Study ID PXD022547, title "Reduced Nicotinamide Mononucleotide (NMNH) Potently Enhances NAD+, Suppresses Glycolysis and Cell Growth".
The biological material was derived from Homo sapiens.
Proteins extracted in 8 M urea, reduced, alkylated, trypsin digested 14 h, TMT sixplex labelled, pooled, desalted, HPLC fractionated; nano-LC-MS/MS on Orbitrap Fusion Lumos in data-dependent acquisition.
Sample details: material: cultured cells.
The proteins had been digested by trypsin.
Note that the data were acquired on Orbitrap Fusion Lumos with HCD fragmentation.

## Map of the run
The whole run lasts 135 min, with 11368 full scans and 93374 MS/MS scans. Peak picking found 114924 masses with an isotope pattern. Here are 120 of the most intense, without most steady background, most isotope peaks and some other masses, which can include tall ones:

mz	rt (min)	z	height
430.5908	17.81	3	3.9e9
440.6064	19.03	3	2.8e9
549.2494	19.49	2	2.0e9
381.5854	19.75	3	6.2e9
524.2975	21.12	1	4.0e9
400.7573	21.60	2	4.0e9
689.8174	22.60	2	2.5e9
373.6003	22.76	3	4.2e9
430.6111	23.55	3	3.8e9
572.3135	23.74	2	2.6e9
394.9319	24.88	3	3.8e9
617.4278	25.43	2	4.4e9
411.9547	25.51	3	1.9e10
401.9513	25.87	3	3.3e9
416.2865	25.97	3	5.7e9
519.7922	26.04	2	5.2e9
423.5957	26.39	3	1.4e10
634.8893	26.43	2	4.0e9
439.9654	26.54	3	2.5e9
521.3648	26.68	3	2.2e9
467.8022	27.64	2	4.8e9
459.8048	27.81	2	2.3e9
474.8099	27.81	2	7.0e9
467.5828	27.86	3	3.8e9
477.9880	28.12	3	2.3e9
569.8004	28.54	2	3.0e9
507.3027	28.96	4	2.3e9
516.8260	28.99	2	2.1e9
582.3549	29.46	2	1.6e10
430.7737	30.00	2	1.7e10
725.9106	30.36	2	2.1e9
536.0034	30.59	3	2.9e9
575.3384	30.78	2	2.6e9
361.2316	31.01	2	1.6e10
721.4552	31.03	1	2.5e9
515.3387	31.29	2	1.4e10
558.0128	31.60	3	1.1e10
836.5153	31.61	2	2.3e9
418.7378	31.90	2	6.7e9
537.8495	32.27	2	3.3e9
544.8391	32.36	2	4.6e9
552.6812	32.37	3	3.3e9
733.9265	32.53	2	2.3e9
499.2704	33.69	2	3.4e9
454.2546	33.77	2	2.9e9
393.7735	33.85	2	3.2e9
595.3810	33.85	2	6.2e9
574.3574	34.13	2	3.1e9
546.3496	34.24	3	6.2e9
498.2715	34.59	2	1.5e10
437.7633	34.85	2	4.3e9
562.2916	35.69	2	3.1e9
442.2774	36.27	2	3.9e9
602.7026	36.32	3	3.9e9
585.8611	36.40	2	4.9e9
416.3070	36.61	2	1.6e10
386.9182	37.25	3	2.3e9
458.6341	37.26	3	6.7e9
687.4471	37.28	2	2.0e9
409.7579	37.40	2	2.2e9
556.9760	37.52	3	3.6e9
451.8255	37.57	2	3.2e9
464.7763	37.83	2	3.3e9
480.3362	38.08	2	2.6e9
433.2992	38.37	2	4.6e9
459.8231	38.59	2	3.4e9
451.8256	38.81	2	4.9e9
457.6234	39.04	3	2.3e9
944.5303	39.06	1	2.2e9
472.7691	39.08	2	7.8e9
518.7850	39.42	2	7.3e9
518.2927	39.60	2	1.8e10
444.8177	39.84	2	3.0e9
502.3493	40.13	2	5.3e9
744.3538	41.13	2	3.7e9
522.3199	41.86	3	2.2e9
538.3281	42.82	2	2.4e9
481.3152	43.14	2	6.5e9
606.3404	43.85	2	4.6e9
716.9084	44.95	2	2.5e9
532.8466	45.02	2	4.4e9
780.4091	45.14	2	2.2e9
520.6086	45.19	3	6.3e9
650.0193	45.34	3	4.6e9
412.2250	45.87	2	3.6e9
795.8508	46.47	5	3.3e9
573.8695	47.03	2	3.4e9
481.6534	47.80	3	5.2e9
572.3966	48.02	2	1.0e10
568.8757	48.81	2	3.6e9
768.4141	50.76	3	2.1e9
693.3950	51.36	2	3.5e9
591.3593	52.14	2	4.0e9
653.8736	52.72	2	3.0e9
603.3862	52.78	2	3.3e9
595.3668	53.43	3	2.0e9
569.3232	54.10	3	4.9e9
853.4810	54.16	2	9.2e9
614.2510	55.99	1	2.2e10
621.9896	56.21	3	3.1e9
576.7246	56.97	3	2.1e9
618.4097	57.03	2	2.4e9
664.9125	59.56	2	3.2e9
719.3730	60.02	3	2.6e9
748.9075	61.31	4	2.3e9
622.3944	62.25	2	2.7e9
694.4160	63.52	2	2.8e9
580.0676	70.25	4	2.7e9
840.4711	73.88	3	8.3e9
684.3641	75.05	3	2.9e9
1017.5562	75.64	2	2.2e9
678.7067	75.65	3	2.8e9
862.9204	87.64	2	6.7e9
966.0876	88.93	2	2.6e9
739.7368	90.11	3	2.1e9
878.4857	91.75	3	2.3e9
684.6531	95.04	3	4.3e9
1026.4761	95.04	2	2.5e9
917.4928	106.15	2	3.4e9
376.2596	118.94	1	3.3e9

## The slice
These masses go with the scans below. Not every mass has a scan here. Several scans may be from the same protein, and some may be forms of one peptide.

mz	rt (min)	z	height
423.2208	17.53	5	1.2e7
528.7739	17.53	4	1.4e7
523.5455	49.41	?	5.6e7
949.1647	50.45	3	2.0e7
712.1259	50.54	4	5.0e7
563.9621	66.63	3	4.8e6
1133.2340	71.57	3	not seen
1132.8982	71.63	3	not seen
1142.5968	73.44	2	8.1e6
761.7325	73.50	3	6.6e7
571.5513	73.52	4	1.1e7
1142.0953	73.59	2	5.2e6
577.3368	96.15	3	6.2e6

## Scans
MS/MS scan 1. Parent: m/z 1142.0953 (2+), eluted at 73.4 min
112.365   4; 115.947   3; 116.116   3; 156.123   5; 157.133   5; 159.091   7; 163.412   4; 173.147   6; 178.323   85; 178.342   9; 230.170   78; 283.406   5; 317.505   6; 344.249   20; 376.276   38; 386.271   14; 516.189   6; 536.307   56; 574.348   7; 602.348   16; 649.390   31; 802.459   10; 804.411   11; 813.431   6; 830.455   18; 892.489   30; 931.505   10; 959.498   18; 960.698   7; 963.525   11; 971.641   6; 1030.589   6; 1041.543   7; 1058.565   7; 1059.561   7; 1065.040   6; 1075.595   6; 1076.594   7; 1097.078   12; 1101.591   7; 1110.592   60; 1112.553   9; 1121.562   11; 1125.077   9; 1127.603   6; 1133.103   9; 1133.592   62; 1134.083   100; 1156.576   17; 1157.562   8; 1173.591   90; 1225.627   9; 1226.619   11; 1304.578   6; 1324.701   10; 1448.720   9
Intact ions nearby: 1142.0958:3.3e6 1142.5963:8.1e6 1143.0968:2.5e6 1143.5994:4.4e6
Candidate peptides: {"(+229.16)-RSEVEEVDFAGWLC(+57.02)K(+229.16)": "almost certain"}
Protein: Dual specificity mitogen-activated protein kinase kinase 2 (MAP2K2, P36507)
Peak annotations: 159.09 = imm(W), 230.17 = whole tag, 376.28 = y1, 386.27 = b1, 536.31 = y2, 574.35 = a3, 602.35 = b3, 649.39 = y3, 802.46 = a5, 813.43 = b5-NH3, 830.46 = b5, 892.49 = y5, 931.51 = a6, 959.50 = b6, 963.53 = y6, 1041.54 = b7-NH3, 1058.57 = b7, 1059.56 = b7 iso1, 1110.59 = y7, 1156.58 = b8-NH3, 1173.59 = b8, 1225.63 = y8, 1324.70 = y9, 1448.72 = b11

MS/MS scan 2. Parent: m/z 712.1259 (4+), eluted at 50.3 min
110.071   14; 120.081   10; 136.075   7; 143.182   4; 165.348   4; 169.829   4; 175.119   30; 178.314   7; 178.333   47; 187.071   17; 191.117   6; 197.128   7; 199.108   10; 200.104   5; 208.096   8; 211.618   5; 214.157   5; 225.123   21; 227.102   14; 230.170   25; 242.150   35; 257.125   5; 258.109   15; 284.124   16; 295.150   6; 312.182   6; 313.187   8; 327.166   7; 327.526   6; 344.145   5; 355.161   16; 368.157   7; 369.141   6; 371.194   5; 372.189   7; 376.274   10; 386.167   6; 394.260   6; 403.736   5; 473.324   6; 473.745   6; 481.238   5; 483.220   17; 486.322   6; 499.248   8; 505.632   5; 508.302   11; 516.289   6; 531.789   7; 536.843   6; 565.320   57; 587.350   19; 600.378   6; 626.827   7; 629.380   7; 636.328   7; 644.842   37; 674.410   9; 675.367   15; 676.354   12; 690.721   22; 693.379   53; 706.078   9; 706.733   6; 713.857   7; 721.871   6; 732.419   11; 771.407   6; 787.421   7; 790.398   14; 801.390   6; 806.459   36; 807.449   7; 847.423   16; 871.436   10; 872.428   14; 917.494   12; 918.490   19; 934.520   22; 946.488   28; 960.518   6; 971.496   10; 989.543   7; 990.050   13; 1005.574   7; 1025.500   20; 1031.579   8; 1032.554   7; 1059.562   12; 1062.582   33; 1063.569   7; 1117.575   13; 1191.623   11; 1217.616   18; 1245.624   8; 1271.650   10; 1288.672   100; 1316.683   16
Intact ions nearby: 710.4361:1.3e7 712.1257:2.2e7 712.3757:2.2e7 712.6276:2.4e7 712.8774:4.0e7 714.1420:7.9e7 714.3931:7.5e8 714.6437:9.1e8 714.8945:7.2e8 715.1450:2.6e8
Candidate peptides: {"IQAGEIGEMK(+229.16)DGVPEGAQLQGPVHR": "almost certain"}
Protein: Y-box-binding protein 3 (YBX3, P16989)
Peak annotations: 110.07 = imm(H), 175.12 = y1, 187.07 = GE internal, 197.13 = VP internal, 199.11 = PE-CO internal, 200.10 = QA internal, 214.16 = a2, 225.12 = b2-NH3, 227.10 = PE internal, 230.17 = whole tag, 242.15 = b2, 257.13 = QAG internal, 258.11 = AGE internal, 284.12 = PEG internal, 295.15 = y2-NH3, 312.18 = y2, 313.19 = b3, 355.16 = PEGA internal, 371.19 = AGEI internal, 386.17 = QAGE internal, 403.74 = y7 2+, 481.24 = b5-H2O, 483.22 = PEGAQ internal, 499.25 = b5, 508.30 = y4, 531.79 = y10 2+, 565.32 = y5, 629.38 = K(+229.16)DGV internal, 636.33 = y12-NH3 2+, 644.84 = y12 2+, 675.37 = GEMK(+229.16) internal, 676.35 = y6-NH3, 693.38 = y6, 806.46 = y7, 917.49 = y8-NH3, 934.52 = y8, 1062.58 = y10, 1117.58 = y19 2+, 1191.62 = y11, 1271.65 = y12-NH3, 1288.67 = y12

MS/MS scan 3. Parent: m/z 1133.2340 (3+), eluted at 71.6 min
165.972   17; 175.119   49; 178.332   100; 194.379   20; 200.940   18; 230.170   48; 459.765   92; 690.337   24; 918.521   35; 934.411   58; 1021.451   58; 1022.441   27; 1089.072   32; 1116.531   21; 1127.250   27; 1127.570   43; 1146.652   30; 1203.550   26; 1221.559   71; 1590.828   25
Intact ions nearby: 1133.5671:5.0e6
Candidate peptides: {"(+229.16)-MTNNEDSLSPTSSTLSNLELDAAEK(+229.16)DR as its M+1 isotope": "highly likely"}
Protein: Myocardin-related transcription factor B (MRTFB, Q9ULH7)
Peak annotations: 175.12 = y1, 230.17 = whole tag, 459.77 = y6 2+, 690.34 = b4, 918.52 = y6, 934.41 = b6, 1021.45 = b7, 1116.53 = b8-H2O, 1203.55 = b9-H2O, 1221.56 = b9

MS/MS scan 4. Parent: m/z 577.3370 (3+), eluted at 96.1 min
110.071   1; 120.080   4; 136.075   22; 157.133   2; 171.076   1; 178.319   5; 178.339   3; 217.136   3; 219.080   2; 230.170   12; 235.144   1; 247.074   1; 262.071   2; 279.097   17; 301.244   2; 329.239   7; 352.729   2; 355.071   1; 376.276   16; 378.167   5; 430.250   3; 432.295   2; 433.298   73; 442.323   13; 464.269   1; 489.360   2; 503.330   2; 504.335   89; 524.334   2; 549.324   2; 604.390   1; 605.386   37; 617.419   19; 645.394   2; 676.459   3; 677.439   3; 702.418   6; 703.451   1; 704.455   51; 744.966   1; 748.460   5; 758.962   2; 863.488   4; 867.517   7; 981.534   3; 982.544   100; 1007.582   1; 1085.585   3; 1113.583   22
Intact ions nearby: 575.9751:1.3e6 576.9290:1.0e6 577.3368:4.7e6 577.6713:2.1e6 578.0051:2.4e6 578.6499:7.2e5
Candidate peptides: {"(+229.16)-VLYVYDMLAGK(+229.16)": "almost certain"}
Protein: U3 small nucleolar RNA-associated protein 18 homolog (UTP18, Q9Y5J1)
Peak annotations: 136.08 = imm(Y), 219.08 = DM-CO internal, 230.17 = whole tag, 247.07 = DM internal, 279.10 = YD internal, 301.24 = a1, 329.24 = b1, 376.28 = y1, 378.17 = VYD internal, 433.30 = y2, 442.32 = b2, 504.34 = y3, 605.39 = b3, 617.42 = y4, 676.46 = a4, 704.46 = b4, 748.46 = y5, 863.49 = y6, 867.52 = b5, 982.54 = b6, 1085.59 = a7, 1113.58 = b7

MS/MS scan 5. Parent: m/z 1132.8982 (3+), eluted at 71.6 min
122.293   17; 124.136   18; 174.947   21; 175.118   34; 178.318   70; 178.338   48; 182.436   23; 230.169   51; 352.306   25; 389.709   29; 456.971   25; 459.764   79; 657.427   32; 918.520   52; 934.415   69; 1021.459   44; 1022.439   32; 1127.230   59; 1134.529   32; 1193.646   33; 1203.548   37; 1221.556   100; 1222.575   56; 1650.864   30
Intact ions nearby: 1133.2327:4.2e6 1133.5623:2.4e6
Candidate peptides: {"(+229.16)-MTNNEDSLSPTSSTLSNLELDAAEK(+229.16)DR": "about even"}
Protein: Myocardin-related transcription factor B (MRTFB, Q9ULH7), if the peptide is right
Peak annotations: 175.12 = y1, 230.17 = whole tag, 459.76 = y6 2+, 918.52 = y6, 934.42 = b6, 1127.23 = prec-NH3 3+, 1134.53 = b8, 1203.55 = b9-H2O, 1221.56 = b9

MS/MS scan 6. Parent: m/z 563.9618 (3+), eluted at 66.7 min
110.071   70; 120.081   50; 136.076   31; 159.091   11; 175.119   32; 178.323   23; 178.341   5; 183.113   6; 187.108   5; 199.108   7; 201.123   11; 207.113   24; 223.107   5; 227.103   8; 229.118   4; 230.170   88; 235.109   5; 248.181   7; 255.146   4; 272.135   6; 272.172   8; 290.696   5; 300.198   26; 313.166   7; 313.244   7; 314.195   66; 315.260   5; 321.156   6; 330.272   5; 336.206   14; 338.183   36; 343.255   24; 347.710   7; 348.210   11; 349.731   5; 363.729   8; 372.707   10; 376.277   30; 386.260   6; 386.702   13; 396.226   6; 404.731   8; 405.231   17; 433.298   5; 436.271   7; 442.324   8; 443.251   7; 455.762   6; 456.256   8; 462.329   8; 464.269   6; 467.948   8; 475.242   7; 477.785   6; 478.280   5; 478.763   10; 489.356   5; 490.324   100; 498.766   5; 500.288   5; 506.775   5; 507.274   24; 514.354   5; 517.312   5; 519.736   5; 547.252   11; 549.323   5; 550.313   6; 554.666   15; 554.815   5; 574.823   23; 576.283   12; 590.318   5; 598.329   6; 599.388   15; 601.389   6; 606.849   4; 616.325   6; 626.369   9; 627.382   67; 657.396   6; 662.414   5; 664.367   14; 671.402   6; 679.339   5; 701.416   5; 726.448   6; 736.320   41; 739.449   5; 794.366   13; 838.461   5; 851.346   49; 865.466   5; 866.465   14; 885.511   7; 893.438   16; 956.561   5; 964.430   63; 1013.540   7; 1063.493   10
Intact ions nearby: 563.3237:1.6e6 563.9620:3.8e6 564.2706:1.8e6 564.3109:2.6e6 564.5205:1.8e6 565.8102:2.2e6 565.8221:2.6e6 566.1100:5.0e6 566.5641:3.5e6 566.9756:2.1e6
Candidate peptides: {"(+229.16)-LFHVLDC(+57.02)TWNR": "almost certain"}
Protein: Xyloside xylosyltransferase 1 (XXYLT1, Q8NBI6)
Peak annotations: 110.07 = imm(H), 120.08 = imm(F), 159.09 = imm(W), 175.12 = y1, 201.12 = LD-CO internal, 229.12 = LD internal, 230.17 = whole tag, 272.14 = y2-NH3, 314.20 = b3 2+, 315.26 = a1, 343.26 = b1, 363.73 = b4 2+, 462.33 = a2, 475.24 = y3, 477.79 = b6 2+, 490.32 = b2, 576.28 = y4, 599.39 = a3, 627.38 = b3, 726.45 = b4, 736.32 = y5, 851.35 = y6, 964.43 = y7, 1063.49 = y8

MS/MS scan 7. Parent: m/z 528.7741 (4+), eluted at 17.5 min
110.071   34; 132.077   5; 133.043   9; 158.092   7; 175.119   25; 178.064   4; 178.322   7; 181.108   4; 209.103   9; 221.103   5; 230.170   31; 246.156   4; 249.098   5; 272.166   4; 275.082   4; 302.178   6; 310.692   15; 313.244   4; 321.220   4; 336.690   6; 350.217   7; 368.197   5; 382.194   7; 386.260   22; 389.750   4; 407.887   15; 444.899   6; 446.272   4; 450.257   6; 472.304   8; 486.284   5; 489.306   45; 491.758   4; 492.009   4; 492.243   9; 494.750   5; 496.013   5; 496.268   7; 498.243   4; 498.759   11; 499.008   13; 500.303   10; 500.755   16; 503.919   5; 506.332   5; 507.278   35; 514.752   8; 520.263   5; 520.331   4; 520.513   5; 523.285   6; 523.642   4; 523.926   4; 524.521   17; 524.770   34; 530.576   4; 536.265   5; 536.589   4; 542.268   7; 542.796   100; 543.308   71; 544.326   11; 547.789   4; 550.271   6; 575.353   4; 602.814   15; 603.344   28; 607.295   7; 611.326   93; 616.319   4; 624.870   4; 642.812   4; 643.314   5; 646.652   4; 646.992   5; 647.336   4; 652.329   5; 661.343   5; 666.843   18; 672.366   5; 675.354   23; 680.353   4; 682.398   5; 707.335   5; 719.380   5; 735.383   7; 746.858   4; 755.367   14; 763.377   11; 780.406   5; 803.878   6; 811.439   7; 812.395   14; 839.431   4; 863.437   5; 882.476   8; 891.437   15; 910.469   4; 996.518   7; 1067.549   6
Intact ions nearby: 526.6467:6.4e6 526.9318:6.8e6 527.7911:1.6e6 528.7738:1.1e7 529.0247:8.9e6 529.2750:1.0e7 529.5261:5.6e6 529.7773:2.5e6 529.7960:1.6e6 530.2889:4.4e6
Candidate peptides: {"MK(+229.16)NC(+57.02)QHANAERPTVAR": "almost certain"}
Protein: U3 small nucleolar RNA-associated protein 18 homolog (UTP18, Q9Y5J1)
Peak annotations: 110.07 = imm(H), 133.04 = imm(C(cam)), 158.09 = y1-NH3, 175.12 = y1, 181.11 = HA-CO internal, 209.10 = HA internal, 230.17 = whole tag, 246.16 = y2, 272.17 = y5 2+, 275.08 = NC(+57.02) internal, 302.18 = b3 2+, 350.22 = y6 2+, 382.19 = b4 2+, 407.89 = y11 3+, 446.27 = y4, 450.26 = y8 2+, 489.31 = b2, 496.01 = y15 4+, 496.27 = y15 4+ iso1, 498.76 = y9-NH3 2+, 503.92 = y13 3+, 507.28 = y9 2+, 514.75 = b6 2+, 523.93 = b11 3+, 524.52 = prec-NH3 4+, 524.77 = prec-NH3 4+ iso1, 542.80 = y10 2+, 550.27 = b7 2+, 575.35 = a3, 602.81 = y11-NH3 2+, 603.34 = b3, 607.30 = b8 2+, 611.33 = y11 2+, 642.81 = b9 2+, 643.31 = b9 2+ iso1, 666.84 = y12-NH3 2+, 675.35 = y12 2+, 682.40 = y6-NH3, 707.34 = b10 2+, 735.38 = a4, 746.86 = y13-NH3 2+, 755.37 = y13 2+, 763.38 = b4, 803.88 = y14-NH3 2+, 811.44 = y7-NH3, 812.40 = y14 2+, 863.44 = a5, 882.48 = y8-NH3, 891.44 = b5, 996.52 = y9-NH3, 1067.55 = y10-NH3

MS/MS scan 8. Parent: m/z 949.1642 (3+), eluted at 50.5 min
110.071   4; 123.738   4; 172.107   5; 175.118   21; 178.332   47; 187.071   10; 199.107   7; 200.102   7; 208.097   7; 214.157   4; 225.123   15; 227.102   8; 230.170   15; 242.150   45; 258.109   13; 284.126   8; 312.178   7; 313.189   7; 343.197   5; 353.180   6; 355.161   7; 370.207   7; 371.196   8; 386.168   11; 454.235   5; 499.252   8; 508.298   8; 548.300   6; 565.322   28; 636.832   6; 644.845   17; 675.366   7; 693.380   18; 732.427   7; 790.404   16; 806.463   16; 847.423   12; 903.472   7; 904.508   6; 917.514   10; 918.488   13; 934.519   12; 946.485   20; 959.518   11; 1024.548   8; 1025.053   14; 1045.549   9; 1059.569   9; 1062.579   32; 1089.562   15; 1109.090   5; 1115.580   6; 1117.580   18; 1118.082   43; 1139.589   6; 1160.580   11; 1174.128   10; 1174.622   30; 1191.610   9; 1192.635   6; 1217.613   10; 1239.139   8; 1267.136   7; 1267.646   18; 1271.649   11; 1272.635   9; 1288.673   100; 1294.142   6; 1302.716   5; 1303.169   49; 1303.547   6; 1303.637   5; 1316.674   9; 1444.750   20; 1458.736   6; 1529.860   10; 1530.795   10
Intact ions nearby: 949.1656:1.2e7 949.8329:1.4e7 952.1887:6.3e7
The same neutral mass as scan 2, in a different charge state and at about the same time. Shared peaks include scan 2's y6, y7, y8, y10, y11, y12, y12 2+ and y19 2+.
Candidate peptides: {"IQAGEIGEMK(+229.16)DGVPEGAQLQGPVHR": "almost certain"}
Protein: Y-box-binding protein 3 (YBX3, P16989)
Peak annotations: 110.07 = imm(H), 172.11 = QA-CO internal, 175.12 = y1, 187.07 = GE internal, 199.11 = PE-CO internal, 200.10 = QA internal, 214.16 = a2, 225.12 = b2-NH3, 227.10 = PE internal, 230.17 = whole tag, 242.15 = b2, 258.11 = AGE internal, 284.13 = PEG internal, 312.18 = y2, 313.19 = b3, 353.18 = b4-NH3, 355.16 = PEGA internal, 370.21 = b4, 386.17 = QAGE internal, 499.25 = b5, 508.30 = y4, 548.30 = y5-NH3, 565.32 = y5, 644.85 = y12 2+, 675.37 = GEMK(+229.16) internal, 693.38 = y6, 806.46 = y7, 934.52 = y8, 1024.55 = y17 2+, 1025.05 = y17 2+ iso1, 1045.55 = y10-NH3, 1062.58 = y10, 1117.58 = y19 2+, 1118.08 = y19 2+ iso1, 1160.58 = b21-H2O 2+, 1174.13 = y20 2+, 1191.61 = y11, 1267.65 = b23 2+, 1271.65 = y12-NH3, 1288.67 = y12, 1294.14 = y23-NH3 2+, 1444.75 = y14, 1458.74 = b12

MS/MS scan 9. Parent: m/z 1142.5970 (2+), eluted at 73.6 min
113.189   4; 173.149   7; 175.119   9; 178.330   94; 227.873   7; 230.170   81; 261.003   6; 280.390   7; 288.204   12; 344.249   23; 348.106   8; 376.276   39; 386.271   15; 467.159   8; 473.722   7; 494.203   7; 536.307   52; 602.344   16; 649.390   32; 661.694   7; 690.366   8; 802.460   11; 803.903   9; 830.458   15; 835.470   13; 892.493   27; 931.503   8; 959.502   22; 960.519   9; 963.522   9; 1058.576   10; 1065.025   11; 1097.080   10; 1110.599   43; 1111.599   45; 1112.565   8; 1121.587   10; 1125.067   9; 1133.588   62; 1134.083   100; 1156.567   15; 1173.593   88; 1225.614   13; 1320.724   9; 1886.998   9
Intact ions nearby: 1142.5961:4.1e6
Candidate peptides: {"(+229.16)-RSEVEEVDFAGWLC(+57.02)K(+229.16) as its M+1 isotope": "almost certain"}
Protein: Dual specificity mitogen-activated protein kinase kinase 2 (MAP2K2, P36507)
Peak annotations: 230.17 = whole tag, 376.28 = y1, 386.27 = b1, 536.31 = y2, 602.34 = b3, 649.39 = y3, 802.46 = a5, 830.46 = b5, 835.47 = y4, 892.49 = y5, 931.50 = a6, 959.50 = b6, 963.52 = y6, 1058.58 = b7, 1110.60 = y7, 1111.60 = y7 iso1, 1133.59 = prec-NH3 2+, 1134.08 = prec-NH3 2+ iso1, 1156.57 = b8-NH3, 1173.59 = b8, 1225.61 = y8

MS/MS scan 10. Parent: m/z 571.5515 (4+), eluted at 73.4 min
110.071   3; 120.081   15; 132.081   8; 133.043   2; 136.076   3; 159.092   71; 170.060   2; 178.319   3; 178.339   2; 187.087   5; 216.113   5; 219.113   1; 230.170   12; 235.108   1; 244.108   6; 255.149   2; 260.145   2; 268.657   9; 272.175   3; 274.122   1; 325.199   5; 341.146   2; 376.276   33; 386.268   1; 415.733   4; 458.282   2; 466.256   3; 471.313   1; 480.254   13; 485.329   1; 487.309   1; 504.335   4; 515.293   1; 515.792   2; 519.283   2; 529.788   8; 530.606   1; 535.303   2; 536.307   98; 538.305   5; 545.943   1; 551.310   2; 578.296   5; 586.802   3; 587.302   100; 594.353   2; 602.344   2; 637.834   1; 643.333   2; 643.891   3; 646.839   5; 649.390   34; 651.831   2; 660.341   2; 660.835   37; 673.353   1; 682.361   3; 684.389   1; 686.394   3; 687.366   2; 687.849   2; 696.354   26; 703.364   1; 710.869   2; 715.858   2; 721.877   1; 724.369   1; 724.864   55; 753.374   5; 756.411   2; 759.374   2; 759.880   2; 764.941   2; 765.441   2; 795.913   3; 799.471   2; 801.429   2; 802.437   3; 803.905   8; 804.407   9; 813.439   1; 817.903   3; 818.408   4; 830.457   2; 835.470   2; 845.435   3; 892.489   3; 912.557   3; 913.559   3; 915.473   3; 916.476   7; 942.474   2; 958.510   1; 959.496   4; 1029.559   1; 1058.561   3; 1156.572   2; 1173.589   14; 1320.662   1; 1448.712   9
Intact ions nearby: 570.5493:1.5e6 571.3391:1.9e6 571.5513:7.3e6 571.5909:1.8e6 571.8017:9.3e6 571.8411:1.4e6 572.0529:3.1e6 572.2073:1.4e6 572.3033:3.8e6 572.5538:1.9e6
Same neutral mass as scan 1, at another charge and at about the same time. Shared peaks include scan 1's b6, b7, b8, b11, y1, y2, y3 and y5.
Candidate peptides: {"(+229.16)-RSEVEEVDFAGWLC(+57.02)K(+229.16)": "almost certain"}
Protein: Dual specificity mitogen-activated protein kinase kinase 2 (MAP2K2, P36507)
Peak annotations: 120.08 = imm(F), 133.04 = imm(C(cam)), 159.09 = imm(W), 216.11 = GW-CO internal, 219.11 = FA internal, 230.17 = whole tag, 244.11 = GW internal, 260.15 = y2-NH3 2+, 268.66 = y2 2+, 274.12 = LC(+57.02) internal, 325.20 = y3 2+, 376.28 = y1, 386.27 = b1, 415.73 = b5 2+, 480.25 = b6 2+, 519.28 = y2-NH3, 529.79 = b7 2+, 536.31 = y2, 578.30 = b8-H2O 2+, 587.30 = b8 2+, 602.34 = b3, 649.39 = y3, 651.83 = b9-H2O 2+, 660.84 = b9 2+, 684.39 = b4-NH3, 696.35 = b10 2+, 715.86 = b11-H2O 2+, 724.86 = b11 2+, 817.90 = b12 2+, 818.41 = b12 2+ iso1, 830.46 = b5, 835.47 = y4, 892.49 = y5, 942.47 = b6-NH3, 959.50 = b6, 1058.56 = b7, 1156.57 = b8-NH3, 1173.59 = b8, 1320.66 = b9, 1448.71 = b11

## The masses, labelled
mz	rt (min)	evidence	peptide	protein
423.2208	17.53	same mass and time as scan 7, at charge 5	MK(+229.16)NC(+57.02)QHANAERPTVAR	UTP18
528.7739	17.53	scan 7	MK(+229.16)NC(+57.02)QHANAERPTVAR	UTP18
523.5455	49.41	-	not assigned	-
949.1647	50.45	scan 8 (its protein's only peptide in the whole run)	IQAGEIGEMK(+229.16)DGVPEGAQLQGPVHR	YBX3 (rests on one peptide)
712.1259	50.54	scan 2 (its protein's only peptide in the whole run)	IQAGEIGEMK(+229.16)DGVPEGAQLQGPVHR	YBX3 (rests on one peptide)
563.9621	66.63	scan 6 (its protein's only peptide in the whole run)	(+229.16)-LFHVLDC(+57.02)TWNR	XXYLT1 (rests on one peptide)
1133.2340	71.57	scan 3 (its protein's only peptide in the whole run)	(+229.16)-MTNNEDSLSPTSSTLSNLELDAAEK(+229.16)DR as its M+1 isotope	MRTFB (rests on one peptide)
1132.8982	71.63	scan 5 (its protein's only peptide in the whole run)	(+229.16)-MTNNEDSLSPTSSTLSNLELDAAEK(+229.16)DR (uncertain)	MRTFB, if the peptide is right (rests on one peptide)
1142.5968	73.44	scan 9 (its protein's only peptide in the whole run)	(+229.16)-RSEVEEVDFAGWLC(+57.02)K(+229.16) as its M+1 isotope	MAP2K2 (rests on one peptide)
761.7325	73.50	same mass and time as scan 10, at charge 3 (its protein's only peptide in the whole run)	(+229.16)-RSEVEEVDFAGWLC(+57.02)K(+229.16)	MAP2K2 (rests on one peptide)
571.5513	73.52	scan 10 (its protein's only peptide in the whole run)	(+229.16)-RSEVEEVDFAGWLC(+57.02)K(+229.16)	MAP2K2 (rests on one peptide)
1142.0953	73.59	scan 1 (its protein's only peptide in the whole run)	(+229.16)-RSEVEEVDFAGWLC(+57.02)K(+229.16)	MAP2K2 (rests on one peptide)
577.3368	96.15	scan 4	(+229.16)-VLYVYDMLAGK(+229.16)	UTP18

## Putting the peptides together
- Scans 4 and 7: 2 peptides of U3 small nucleolar RNA-associated protein 18 homolog (UTP18, Q9Y5J1). These scans cover residues 238-253 and 319-329 of its 556 residues.